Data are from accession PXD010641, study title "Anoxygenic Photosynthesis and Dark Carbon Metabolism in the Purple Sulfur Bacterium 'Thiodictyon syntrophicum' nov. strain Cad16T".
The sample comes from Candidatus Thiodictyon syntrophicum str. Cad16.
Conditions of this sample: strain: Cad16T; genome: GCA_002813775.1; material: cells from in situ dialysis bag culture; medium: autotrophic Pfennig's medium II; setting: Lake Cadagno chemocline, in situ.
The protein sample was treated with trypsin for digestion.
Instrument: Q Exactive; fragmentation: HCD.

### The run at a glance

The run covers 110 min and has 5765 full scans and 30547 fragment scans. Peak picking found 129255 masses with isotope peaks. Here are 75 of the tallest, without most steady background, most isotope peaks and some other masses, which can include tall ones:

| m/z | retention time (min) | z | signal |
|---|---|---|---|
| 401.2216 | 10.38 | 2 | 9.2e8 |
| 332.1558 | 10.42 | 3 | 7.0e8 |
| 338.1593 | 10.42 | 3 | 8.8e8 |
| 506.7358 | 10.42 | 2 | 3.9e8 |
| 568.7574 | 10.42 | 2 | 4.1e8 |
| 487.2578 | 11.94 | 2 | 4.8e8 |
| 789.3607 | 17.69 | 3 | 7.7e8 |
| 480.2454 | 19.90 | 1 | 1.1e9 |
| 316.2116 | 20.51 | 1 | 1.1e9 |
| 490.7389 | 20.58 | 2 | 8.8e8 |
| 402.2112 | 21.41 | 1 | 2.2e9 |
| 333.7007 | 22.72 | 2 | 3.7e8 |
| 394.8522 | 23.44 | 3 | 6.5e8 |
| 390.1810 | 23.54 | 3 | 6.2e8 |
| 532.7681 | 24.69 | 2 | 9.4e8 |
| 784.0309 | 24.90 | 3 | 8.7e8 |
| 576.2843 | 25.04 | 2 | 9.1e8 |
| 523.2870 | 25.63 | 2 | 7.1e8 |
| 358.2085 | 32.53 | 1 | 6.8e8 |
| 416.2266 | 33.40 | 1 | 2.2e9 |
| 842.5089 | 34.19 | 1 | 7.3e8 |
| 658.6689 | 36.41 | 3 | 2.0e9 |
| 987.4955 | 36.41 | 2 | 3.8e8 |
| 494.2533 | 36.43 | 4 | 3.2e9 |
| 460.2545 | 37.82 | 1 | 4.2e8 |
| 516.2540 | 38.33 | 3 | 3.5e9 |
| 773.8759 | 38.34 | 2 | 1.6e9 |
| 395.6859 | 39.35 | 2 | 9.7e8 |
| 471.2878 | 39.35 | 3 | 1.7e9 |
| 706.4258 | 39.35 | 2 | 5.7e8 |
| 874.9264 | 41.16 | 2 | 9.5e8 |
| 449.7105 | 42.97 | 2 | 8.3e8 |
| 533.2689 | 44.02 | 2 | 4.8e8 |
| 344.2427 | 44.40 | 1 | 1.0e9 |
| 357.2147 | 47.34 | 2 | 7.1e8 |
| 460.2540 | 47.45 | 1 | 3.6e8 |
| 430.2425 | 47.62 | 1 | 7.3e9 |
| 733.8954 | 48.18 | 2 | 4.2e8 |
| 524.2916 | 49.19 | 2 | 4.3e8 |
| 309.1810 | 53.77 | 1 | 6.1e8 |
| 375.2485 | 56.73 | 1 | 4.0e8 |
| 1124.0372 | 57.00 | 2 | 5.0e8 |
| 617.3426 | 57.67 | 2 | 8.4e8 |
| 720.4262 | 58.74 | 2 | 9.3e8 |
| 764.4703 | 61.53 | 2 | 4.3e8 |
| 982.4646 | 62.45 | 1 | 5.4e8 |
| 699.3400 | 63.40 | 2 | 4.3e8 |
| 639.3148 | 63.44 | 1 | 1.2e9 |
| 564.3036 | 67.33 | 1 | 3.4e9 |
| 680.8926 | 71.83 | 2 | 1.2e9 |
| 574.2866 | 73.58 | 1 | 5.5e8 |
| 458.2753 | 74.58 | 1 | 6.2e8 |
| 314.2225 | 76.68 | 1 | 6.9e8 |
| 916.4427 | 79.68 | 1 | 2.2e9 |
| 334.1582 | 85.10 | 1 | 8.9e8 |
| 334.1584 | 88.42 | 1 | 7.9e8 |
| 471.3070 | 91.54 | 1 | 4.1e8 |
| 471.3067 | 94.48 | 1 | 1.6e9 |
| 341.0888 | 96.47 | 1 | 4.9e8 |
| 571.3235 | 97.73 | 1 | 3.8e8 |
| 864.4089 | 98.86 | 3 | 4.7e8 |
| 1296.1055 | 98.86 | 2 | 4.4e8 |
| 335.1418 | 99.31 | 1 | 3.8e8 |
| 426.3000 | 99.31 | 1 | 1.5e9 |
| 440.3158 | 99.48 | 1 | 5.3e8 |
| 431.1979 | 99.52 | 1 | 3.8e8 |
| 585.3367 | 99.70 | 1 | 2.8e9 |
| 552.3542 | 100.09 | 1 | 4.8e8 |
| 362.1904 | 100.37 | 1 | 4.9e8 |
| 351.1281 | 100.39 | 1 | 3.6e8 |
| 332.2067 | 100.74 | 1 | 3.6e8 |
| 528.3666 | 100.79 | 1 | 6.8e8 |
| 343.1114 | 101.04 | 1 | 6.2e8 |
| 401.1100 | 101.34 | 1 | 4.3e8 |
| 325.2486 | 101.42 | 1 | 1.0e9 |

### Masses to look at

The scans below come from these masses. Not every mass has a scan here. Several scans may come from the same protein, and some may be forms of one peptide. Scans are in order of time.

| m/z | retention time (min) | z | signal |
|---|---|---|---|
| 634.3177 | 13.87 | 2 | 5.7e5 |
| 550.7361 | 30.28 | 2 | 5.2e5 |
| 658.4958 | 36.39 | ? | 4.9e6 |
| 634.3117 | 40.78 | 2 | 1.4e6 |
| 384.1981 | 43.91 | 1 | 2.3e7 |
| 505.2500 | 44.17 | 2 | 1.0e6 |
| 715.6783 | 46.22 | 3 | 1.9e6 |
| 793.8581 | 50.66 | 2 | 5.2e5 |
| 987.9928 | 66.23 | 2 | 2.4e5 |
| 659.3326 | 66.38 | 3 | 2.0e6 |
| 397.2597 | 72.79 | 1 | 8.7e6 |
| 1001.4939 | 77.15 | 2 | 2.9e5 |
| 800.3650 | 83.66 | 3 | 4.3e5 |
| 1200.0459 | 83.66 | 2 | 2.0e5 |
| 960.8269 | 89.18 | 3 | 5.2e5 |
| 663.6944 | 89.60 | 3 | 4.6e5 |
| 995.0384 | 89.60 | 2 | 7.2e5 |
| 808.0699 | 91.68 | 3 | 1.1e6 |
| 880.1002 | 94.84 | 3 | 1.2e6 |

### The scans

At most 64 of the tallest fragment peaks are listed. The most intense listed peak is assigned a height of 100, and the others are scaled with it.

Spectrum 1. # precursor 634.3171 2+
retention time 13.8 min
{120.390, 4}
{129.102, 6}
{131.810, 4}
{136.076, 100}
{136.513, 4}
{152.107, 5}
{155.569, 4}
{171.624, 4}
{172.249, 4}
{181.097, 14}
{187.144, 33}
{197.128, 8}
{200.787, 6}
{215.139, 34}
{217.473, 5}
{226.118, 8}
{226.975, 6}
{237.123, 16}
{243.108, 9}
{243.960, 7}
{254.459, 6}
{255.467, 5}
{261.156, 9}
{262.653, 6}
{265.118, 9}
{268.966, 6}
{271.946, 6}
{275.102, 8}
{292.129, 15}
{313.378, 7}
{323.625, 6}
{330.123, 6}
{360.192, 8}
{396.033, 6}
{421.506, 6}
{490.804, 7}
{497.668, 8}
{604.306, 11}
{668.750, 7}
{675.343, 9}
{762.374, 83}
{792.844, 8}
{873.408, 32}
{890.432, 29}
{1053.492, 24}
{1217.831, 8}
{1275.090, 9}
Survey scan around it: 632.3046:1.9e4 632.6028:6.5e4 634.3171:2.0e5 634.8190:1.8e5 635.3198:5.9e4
Match: LTYQSANQTNK, 99%
Source protein: RHS repeat protein (THSYN_14500, A0A2K8U8Y4, Candidatus Thiodictyon)
Peaks accounted for: 129.102 [y1-H2O], 136.076 [imm. Y], 187.144 [a2], 197.128 [b2-H2O], 215.139 [b2], 237.123 [internal TY-CO], 243.108 [internal NQ], 261.156 [y2], 265.118 [internal TY], 292.129 [internal YQ], 360.192 [b3-H2O], 604.306 [y5], 675.343 [y6], 762.374 [y7], 873.408 [y8-NH3], 890.432 [y8], 1053.492 [y9]

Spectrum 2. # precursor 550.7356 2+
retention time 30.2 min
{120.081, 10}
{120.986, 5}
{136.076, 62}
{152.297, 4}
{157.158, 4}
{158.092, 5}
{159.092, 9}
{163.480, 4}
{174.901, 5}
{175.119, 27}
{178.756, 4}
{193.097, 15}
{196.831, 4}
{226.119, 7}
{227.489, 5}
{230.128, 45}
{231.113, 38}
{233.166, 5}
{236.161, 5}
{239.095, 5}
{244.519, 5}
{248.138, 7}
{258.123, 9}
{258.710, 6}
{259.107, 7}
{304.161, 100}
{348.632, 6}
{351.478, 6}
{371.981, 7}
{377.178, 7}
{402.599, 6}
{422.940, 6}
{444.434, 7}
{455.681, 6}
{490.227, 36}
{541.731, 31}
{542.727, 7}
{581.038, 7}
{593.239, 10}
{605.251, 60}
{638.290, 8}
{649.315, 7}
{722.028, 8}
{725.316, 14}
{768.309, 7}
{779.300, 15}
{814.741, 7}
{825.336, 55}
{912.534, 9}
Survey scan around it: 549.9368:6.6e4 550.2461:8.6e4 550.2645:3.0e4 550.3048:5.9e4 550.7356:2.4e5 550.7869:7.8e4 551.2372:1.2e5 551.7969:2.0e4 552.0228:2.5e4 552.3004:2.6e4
Match: QFGYDADER, 99%
Source protein: RHS repeat protein (THSYN_14500, A0A2K8U8Y4, Candidatus Thiodictyon)
Peaks accounted for: 120.081 [imm. F], 136.076 [imm. Y], 158.092 [y1-NH3], 175.119 [y1], 248.138 [a2], 258.123 [b2-H2O], 259.107 [b2-NH3], 304.161 [y2], 490.227 [y4], 541.731 [precursor-H2O++], 593.239 [b5-H2O], 605.251 [y5], 768.309 [y6], 779.300 [b7-H2O], 825.336 [y7]

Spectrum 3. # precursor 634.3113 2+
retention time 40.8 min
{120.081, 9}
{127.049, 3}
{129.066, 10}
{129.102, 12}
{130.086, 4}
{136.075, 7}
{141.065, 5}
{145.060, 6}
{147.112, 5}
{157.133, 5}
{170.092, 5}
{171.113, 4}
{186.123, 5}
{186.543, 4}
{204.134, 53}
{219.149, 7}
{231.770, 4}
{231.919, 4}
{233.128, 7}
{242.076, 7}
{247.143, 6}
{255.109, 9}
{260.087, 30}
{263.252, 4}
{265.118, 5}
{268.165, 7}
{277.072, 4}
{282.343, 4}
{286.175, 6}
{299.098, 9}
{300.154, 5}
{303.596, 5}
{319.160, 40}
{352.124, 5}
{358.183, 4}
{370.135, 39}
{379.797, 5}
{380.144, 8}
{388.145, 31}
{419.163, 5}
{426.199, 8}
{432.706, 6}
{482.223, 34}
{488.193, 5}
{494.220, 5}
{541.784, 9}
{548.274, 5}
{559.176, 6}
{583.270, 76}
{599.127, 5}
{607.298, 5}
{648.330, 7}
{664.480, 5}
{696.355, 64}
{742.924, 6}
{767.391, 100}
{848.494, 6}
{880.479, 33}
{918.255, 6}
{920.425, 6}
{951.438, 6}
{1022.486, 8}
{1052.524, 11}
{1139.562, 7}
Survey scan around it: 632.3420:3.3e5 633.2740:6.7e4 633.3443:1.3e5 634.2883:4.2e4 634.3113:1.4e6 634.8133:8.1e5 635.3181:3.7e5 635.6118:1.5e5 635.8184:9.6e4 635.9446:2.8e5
Match: AGSGDIAITYDGK, 99%
Source protein: RHS repeat protein (THSYN_14500, A0A2K8U8Y4, Candidatus Thiodictyon)
Peaks accounted for: 127.049 [internal GS-H2O], 129.066 [b2], 129.102 [y1-H2O], 130.086 [y1-NH3], 136.075 [imm. Y], 145.060 [internal GS], 147.112 [y1], 186.123 [y2-H2O], 204.134 [y2], 242.076 [internal SGD-H2O], 255.109 [b4-H2O], 260.087 [internal SGD], 265.118 [internal TY], 268.165 [internal AIT-H2O], 286.175 [internal AIT], 300.154 [internal DIA], 319.160 [y3], 370.135 [b5-H2O], 380.144 [internal TYD], 388.145 [b5], 482.223 [y4], 583.270 [y5], 696.355 [y6], 767.391 [y7], 880.479 [y8], 1052.524 [y10], 1139.562 [y11]

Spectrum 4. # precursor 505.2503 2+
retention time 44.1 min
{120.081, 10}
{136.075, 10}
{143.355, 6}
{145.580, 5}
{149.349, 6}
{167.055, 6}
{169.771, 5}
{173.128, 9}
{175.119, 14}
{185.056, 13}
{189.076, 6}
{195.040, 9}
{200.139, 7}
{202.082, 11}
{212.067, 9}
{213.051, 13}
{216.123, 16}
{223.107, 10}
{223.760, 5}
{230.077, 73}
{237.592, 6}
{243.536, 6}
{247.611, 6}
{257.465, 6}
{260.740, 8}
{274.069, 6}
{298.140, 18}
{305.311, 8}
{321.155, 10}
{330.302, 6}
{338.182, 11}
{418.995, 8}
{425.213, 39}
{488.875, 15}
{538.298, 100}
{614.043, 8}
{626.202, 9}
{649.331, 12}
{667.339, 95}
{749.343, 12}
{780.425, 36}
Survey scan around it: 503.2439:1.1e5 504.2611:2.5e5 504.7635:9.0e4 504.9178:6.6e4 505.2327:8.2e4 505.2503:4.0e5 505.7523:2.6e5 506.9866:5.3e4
Match: DNLELSYR, 99%
Source protein: RHS repeat protein (THSYN_14500, A0A2K8U8Y4, Candidatus Thiodictyon)
Peaks accounted for: 136.075 [imm. Y], 175.119 [y1], 202.082 [a2], 212.067 [b2-H2O], 213.051 [b2-NH3], 230.077 [b2], 321.155 [y2-NH3], 338.182 [y2], 425.213 [y3], 538.298 [y4], 649.331 [y5-H2O], 667.339 [y5], 780.425 [y6]

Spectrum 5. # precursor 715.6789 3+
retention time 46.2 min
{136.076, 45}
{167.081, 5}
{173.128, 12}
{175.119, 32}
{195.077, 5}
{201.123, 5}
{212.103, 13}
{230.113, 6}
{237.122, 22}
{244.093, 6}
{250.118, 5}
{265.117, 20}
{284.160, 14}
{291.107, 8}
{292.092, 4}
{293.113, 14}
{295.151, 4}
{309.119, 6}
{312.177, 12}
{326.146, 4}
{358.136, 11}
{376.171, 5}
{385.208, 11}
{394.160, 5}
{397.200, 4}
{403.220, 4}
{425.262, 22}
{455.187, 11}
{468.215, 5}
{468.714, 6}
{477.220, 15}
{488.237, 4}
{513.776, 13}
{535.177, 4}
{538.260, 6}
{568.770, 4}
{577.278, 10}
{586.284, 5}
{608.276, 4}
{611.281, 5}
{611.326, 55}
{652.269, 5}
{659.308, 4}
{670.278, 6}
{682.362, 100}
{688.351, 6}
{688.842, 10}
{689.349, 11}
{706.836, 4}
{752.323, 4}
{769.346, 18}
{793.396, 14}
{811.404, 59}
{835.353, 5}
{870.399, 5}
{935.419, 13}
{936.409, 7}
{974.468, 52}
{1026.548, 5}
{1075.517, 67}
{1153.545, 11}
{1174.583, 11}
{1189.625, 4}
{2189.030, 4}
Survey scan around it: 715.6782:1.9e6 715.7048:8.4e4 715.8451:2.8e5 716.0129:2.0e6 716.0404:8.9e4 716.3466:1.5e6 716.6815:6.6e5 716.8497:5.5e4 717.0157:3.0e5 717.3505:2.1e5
Match: NPNNETVTTVTYEAGELHR, 98%
Source protein: RHS repeat protein (THSYN_14500, A0A2K8U8Y4, Candidatus Thiodictyon)
Peaks accounted for: 136.076 [imm. Y], 173.128 [internal TV-CO], 175.119 [y1], 195.077 [b2-NH3], 201.123 [internal TV], 212.103 [b2], 237.122 [internal TY-CO], 244.093 [internal NE], 265.117 [internal TY], 293.113 [internal YE], 295.151 [y2-NH3], 309.119 [b3-NH3], 312.177 [y2], 326.146 [b3], 358.136 [internal NNE], 394.160 [internal TYE], 397.200 [y7-H2O++], 403.220 [internal TVTT], 425.262 [y3], 455.187 [internal PNNE], 538.260 [y9++], 611.326 [y5], 652.269 [b6-H2O], 670.278 [b6], 682.362 [y6], 688.842 [y12++], 689.349 [y12++ 13C], 752.323 [b7-NH3], 769.346 [b7], 793.396 [y7-H2O], 811.404 [y7], 870.399 [b8], 974.468 [y8], 1075.517 [y9], 1153.545 [b11-H2O], 1174.583 [y10]

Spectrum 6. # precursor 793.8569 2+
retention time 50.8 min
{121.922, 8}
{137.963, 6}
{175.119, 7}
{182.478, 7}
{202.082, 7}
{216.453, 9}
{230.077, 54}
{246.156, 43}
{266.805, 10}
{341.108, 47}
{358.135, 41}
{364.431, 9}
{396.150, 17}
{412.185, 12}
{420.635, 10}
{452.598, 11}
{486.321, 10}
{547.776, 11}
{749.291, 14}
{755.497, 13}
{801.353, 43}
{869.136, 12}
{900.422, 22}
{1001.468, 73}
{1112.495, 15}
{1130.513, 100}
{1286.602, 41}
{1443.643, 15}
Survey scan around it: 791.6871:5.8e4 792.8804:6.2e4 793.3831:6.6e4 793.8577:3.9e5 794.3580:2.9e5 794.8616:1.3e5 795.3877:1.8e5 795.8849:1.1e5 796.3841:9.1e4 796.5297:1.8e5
Match: DNAGVETVYNYDAR, 99%
Source protein: RHS repeat protein (THSYN_14500, A0A2K8U8Y4, Candidatus Thiodictyon)
Peaks accounted for: 175.119 [y1], 202.082 [a2], 230.077 [b2], 246.156 [y2], 341.108 [b4-NH3], 358.135 [b4], 801.353 [y6], 900.422 [y7], 1001.468 [y8], 1112.495 [y9-H2O], 1130.513 [y9], 1286.602 [y11]

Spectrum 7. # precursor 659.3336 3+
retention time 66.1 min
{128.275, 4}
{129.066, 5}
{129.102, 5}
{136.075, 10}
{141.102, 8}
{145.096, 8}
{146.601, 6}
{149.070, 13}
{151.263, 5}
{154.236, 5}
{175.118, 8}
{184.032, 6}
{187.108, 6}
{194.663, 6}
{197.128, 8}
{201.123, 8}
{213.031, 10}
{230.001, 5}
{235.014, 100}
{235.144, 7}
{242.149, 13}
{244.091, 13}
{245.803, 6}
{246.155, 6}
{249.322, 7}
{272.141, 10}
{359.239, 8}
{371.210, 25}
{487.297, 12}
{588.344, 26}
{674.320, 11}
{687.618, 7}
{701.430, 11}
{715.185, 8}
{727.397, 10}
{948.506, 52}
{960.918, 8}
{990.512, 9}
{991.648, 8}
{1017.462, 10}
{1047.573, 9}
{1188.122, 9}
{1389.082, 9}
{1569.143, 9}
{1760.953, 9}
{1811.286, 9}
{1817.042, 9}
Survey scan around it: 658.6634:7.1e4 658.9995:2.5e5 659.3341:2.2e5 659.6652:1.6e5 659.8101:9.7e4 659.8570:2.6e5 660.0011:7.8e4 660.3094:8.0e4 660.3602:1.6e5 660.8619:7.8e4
Match: TAQFVYSSTSSDLTQIAR with an M+1 precursor, 90%
Source protein: RHS repeat protein (THSYN_14500, A0A2K8U8Y4, Candidatus Thiodictyon)
Peaks accounted for: 136.075 [imm. Y], 145.096 [a2], 175.118 [y1], 246.155 [y2], 359.239 [y3], 487.297 [y4], 588.344 [y5], 701.430 [y6], 990.512 [y9]

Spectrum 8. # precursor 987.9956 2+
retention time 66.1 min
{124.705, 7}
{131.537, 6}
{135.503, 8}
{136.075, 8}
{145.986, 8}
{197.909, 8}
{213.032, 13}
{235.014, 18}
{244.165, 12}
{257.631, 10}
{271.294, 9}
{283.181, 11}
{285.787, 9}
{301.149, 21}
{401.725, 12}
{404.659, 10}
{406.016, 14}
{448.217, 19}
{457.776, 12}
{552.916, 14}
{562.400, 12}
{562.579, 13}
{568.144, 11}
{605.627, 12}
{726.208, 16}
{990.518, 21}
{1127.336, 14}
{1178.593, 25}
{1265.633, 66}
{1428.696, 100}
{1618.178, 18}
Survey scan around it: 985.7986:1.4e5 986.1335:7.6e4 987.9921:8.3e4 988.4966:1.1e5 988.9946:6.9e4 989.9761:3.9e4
Match: TAQFVYSSTSSDLTQIAR, 90%
Source protein: RHS repeat protein (THSYN_14500, A0A2K8U8Y4, Candidatus Thiodictyon)
Peaks accounted for: 136.075 [imm. Y], 301.149 [b3], 448.217 [b4], 990.518 [y9], 1178.593 [y11], 1265.633 [y12], 1428.696 [y13]

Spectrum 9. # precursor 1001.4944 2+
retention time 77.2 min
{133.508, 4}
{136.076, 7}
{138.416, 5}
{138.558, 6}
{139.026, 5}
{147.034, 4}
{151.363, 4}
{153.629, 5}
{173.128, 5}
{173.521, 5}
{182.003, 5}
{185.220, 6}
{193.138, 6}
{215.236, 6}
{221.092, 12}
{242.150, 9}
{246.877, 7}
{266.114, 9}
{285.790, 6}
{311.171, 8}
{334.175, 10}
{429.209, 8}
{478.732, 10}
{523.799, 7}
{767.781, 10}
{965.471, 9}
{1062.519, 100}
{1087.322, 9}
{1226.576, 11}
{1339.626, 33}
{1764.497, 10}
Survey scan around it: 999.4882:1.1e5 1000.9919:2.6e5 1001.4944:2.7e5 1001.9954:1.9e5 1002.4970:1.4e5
Match: GYLQSINYPGGESLAFER with an M+1 precursor, 90%
Source protein: RHS repeat protein (THSYN_14500, A0A2K8U8Y4, Candidatus Thiodictyon)
Peaks accounted for: 136.076 [imm. Y], 221.092 [b2], 242.150 [internal LQ], 334.175 [b3], 965.471 [y9], 1062.519 [y10], 1339.626 [y12]

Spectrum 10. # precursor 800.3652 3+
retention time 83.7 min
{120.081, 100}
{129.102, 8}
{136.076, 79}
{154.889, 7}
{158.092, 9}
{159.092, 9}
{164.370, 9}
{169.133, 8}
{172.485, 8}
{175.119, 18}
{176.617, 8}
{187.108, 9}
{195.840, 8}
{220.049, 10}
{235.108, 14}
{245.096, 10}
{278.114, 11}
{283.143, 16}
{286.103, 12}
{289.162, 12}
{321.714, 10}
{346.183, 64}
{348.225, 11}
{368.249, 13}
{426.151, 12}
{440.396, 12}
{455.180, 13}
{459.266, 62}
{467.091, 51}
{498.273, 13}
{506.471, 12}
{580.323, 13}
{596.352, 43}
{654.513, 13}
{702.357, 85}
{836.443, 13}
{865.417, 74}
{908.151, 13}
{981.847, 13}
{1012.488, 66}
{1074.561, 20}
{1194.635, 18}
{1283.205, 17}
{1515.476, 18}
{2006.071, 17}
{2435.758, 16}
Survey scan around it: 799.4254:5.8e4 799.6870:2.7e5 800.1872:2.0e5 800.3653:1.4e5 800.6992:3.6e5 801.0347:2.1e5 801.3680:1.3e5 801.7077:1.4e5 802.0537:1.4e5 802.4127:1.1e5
Match: VSSIDSANYTDSFFYNEIGNR, 90%
Source protein: RHS repeat protein (THSYN_14500, A0A2K8U8Y4, Candidatus Thiodictyon)
Peaks accounted for: 120.081 [imm. F], 136.076 [imm. Y], 158.092 [y1-NH3], 175.119 [y1], 187.108 [b2], 235.108 [internal SF], 278.114 [internal NY], 289.162 [y2], 346.183 [y3], 459.266 [y4], 702.357 [y6], 865.417 [y7], 1012.488 [y8]

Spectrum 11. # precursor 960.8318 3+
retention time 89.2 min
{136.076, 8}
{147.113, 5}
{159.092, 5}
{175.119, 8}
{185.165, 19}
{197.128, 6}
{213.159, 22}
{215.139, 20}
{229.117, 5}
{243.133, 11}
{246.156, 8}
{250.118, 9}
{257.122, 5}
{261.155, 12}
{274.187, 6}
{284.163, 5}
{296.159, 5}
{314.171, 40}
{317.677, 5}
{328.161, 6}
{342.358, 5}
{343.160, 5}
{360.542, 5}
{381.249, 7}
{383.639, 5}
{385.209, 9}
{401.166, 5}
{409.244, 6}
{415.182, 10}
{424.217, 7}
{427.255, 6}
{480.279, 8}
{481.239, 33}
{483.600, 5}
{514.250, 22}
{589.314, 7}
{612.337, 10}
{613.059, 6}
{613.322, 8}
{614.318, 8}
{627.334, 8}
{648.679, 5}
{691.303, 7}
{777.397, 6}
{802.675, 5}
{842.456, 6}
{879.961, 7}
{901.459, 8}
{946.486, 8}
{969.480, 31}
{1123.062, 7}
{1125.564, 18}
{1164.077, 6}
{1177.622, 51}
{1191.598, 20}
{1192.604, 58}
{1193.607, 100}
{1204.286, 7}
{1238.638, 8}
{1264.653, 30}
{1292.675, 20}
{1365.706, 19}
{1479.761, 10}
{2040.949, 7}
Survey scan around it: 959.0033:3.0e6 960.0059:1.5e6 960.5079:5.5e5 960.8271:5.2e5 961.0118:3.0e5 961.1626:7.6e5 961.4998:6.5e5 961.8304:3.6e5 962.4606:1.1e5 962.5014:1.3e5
Match: EIAIAYDGLGNPTSITSPSGTQLIGYNK, 90%
Source protein: RHS repeat protein (THSYN_14500, A0A2K8U8Y4, Candidatus Thiodictyon)
Peaks accounted for: 136.076 [imm. Y], 147.113 [y1], 215.139 [a2], 243.133 [b2], 261.155 [y2], 296.159 [b3-H2O], 314.171 [b3], 343.160 [internal DGLG], 409.244 [b4-H2O], 424.217 [y3], 427.255 [b4], 480.279 [b5-H2O], 481.239 [y4], 589.314 [y11++], 946.486 [b9], 1177.622 [y11], 1264.653 [y12], 1365.706 [y13]

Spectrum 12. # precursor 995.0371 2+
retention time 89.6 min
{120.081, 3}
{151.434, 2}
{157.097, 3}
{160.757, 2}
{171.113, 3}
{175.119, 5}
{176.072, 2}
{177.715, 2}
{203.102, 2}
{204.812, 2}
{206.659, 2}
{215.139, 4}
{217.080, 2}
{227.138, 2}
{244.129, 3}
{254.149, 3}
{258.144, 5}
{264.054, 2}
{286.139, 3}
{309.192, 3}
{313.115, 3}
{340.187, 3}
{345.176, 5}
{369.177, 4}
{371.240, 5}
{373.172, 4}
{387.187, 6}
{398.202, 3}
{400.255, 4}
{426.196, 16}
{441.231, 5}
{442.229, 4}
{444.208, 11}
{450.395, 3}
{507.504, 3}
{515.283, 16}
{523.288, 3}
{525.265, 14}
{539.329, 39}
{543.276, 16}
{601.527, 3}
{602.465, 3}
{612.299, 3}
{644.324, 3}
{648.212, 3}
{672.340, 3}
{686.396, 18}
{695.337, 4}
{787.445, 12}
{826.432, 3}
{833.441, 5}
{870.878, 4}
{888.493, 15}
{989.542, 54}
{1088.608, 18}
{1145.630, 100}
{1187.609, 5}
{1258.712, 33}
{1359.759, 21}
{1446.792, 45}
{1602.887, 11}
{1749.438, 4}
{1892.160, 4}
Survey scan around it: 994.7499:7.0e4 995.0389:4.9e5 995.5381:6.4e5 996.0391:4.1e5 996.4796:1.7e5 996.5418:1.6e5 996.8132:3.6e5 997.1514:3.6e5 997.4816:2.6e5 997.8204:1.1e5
Match: DGLTGVSTLGVTTTFPAPVR, 99%
Source protein: RHS repeat protein (THSYN_14500, A0A2K8U8Y4, Candidatus Thiodictyon)
Peaks accounted for: 120.081 [imm. F], 157.097 [internal GV], 171.113 [internal GL], 175.119 [y1], 203.102 [internal TT], 215.139 [internal LT], 244.129 [internal GVS], 258.144 [a3], 286.139 [b3], 345.176 [internal TGVS], 369.177 [b4-H2O], 371.240 [y3], 387.187 [b4], 426.196 [b5-H2O], 444.208 [b5], 515.283 [a6], 525.265 [b6-H2O], 539.329 [y5], 543.276 [b6], 612.299 [b7-H2O], 686.396 [y6], 787.445 [y7], 826.432 [b9-H2O], 888.493 [y8], 989.542 [y9], 1088.608 [y10], 1145.630 [y11], 1258.712 [y12], 1359.759 [y13], 1446.792 [y14], 1602.887 [y16]

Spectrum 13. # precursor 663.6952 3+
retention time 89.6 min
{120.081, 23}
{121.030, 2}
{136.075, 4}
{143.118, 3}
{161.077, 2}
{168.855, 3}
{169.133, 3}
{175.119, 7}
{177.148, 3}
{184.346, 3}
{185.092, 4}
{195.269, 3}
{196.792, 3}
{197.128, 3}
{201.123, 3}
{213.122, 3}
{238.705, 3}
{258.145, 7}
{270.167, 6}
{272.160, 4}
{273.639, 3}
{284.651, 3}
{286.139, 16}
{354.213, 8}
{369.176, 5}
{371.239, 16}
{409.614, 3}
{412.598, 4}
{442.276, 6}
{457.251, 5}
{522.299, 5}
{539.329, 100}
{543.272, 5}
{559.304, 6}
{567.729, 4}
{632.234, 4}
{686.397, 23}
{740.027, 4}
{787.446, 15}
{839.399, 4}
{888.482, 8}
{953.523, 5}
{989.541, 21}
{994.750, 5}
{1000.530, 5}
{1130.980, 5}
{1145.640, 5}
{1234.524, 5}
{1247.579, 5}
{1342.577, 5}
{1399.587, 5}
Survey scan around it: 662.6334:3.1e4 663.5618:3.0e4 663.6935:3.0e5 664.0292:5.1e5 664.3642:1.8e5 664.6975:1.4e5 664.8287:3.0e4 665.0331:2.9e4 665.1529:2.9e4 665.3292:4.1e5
The same neutral mass as scan 12, at another charge and at about the same time. Recurring here: that scan's b3, b6, y1, y3, y5, y6, y7 and y9.
Match: DGLTGVSTLGVTTTFPAPVR, 99%
Source protein: RHS repeat protein (THSYN_14500, A0A2K8U8Y4, Candidatus Thiodictyon)
Peaks accounted for: 120.081 [imm. F], 169.133 [internal PV-CO], 175.119 [y1], 197.128 [internal PV], 201.123 [internal VT], 258.145 [a3], 270.167 [y5++], 272.160 [internal GLT], 286.139 [b3], 354.213 [y3-NH3], 369.176 [b4-H2O], 371.239 [y3], 442.276 [y4], 522.299 [y5-NH3], 539.329 [y5], 543.272 [b6], 686.397 [y6], 787.446 [y7], 989.541 [y9], 1000.530 [b11]

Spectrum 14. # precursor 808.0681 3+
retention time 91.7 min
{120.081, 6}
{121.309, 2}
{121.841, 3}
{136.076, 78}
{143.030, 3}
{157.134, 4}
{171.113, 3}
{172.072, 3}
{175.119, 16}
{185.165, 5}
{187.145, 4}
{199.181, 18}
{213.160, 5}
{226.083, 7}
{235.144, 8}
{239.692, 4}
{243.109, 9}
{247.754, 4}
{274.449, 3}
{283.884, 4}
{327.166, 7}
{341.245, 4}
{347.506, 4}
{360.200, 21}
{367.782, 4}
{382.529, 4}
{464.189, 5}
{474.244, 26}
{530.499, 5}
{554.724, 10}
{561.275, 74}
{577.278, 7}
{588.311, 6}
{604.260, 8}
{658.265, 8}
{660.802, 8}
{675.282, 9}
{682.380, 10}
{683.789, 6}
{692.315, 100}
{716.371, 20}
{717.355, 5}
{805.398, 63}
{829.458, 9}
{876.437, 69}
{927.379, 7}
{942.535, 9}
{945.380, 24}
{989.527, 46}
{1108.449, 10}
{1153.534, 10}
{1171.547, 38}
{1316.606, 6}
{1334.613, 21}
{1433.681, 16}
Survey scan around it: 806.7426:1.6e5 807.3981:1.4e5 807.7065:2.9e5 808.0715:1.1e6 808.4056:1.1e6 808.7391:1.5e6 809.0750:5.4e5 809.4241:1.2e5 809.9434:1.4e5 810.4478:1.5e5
Match: LLPTQESDGTEYVLALMSNGQR, 99%
Source protein: RHS repeat protein (THSYN_14500, A0A2K8U8Y4, Candidatus Thiodictyon)
Peaks accounted for: 136.076 [imm. Y], 172.072 [internal NG], 175.119 [y1], 185.165 [internal VL-CO], 199.181 [a2], 213.160 [internal VL], 327.166 [internal PTQ], 360.200 [y3], 474.244 [y4], 561.275 [y5], 658.265 [internal PTQESD], 675.282 [y6-NH3], 682.380 [b6], 692.315 [y6], 805.398 [y7], 876.437 [y8], 989.527 [y9], 1153.534 [b11-H2O], 1171.547 [b11], 1316.606 [b12-H2O], 1334.613 [b12], 1433.681 [b13]

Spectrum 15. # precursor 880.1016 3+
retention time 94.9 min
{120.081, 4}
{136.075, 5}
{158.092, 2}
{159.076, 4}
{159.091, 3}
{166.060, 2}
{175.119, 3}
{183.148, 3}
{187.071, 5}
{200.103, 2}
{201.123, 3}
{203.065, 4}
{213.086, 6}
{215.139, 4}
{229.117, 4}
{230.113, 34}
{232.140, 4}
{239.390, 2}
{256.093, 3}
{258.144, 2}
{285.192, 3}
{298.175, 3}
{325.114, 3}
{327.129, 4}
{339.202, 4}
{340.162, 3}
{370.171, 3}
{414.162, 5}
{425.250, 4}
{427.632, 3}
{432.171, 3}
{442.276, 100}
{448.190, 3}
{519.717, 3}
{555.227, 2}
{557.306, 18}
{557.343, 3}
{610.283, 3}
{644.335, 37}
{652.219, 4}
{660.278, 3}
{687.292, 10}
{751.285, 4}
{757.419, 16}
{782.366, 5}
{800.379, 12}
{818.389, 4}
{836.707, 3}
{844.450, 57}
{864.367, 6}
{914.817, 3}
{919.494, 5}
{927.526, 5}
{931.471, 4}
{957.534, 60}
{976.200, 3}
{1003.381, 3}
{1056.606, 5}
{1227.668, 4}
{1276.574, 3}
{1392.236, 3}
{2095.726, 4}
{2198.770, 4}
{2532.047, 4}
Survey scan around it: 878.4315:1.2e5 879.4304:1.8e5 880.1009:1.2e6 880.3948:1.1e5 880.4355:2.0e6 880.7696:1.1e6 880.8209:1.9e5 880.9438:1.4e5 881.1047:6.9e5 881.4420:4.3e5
Match: DASSAATTLIYDSDGNVLSISDPLGR, 99%
Source protein: RHS repeat protein (THSYN_14500, A0A2K8U8Y4, Candidatus Thiodictyon)
Peaks accounted for: 136.075 [imm. Y], 158.092 [y1-NH3], 159.076 [a2], 175.119 [y1], 187.071 [b2], 201.123 [internal LS], 203.065 [internal DS], 213.086 [internal DP], 215.139 [internal TL], 230.113 [internal SAA], 232.140 [y2], 256.093 [b3-H2O], 414.162 [b5-H2O], 425.250 [y4-NH3], 432.171 [b5], 442.276 [y4], 557.306 [y5], 644.335 [y6], 687.292 [b8-H2O], 757.419 [y7], 800.379 [b9-H2O], 818.389 [b9], 844.450 [y8], 931.471 [b10], 957.534 [y9], 1056.606 [y10], 1227.668 [y12]

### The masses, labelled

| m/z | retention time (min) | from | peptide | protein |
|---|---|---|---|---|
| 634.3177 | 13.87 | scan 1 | LTYQSANQTNK | RHS repeat protein (A0A2K8U8Y4) |
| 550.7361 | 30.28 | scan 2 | QFGYDADER | RHS repeat protein (A0A2K8U8Y4) |
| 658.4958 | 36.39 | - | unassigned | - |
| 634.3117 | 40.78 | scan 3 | AGSGDIAITYDGK | RHS repeat protein (A0A2K8U8Y4) |
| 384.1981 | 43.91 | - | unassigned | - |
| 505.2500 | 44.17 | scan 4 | DNLELSYR | RHS repeat protein (A0A2K8U8Y4) |
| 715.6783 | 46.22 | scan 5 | NPNNETVTTVTYEAGELHR | RHS repeat protein (A0A2K8U8Y4) |
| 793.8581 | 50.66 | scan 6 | DNAGVETVYNYDAR | RHS repeat protein (A0A2K8U8Y4) |
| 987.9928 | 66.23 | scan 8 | TAQFVYSSTSSDLTQIAR | RHS repeat protein (A0A2K8U8Y4) |
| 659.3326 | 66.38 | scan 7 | TAQFVYSSTSSDLTQIAR with an M+1 precursor | RHS repeat protein (A0A2K8U8Y4) |
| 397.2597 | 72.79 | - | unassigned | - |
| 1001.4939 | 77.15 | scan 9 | GYLQSINYPGGESLAFER with an M+1 precursor | RHS repeat protein (A0A2K8U8Y4) |
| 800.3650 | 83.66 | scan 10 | VSSIDSANYTDSFFYNEIGNR | RHS repeat protein (A0A2K8U8Y4) |
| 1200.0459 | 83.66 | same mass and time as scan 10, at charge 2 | VSSIDSANYTDSFFYNEIGNR | RHS repeat protein (A0A2K8U8Y4) |
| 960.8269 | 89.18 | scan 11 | EIAIAYDGLGNPTSITSPSGTQLIGYNK | RHS repeat protein (A0A2K8U8Y4) |
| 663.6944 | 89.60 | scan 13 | DGLTGVSTLGVTTTFPAPVR | RHS repeat protein (A0A2K8U8Y4) |
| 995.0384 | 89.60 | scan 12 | DGLTGVSTLGVTTTFPAPVR | RHS repeat protein (A0A2K8U8Y4) |
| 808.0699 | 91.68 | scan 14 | LLPTQESDGTEYVLALMSNGQR | RHS repeat protein (A0A2K8U8Y4) |
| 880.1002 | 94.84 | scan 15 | DASSAATTLIYDSDGNVLSISDPLGR | RHS repeat protein (A0A2K8U8Y4) |

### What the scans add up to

- Scans 1, 2, 3, 4, 5, 6, 7, 8, 9, 10, 11, 12, 13, 14 and 15: 13 peptides of RHS repeat protein (THSYN_14500, A0A2K8U8Y4, Candidatus Thiodictyon). These scans cover residues 120-141, 173-180, 277-295, 308-318, 383-457, 473-500, 585-593, 637-657 and 662-695 of its 791 residues.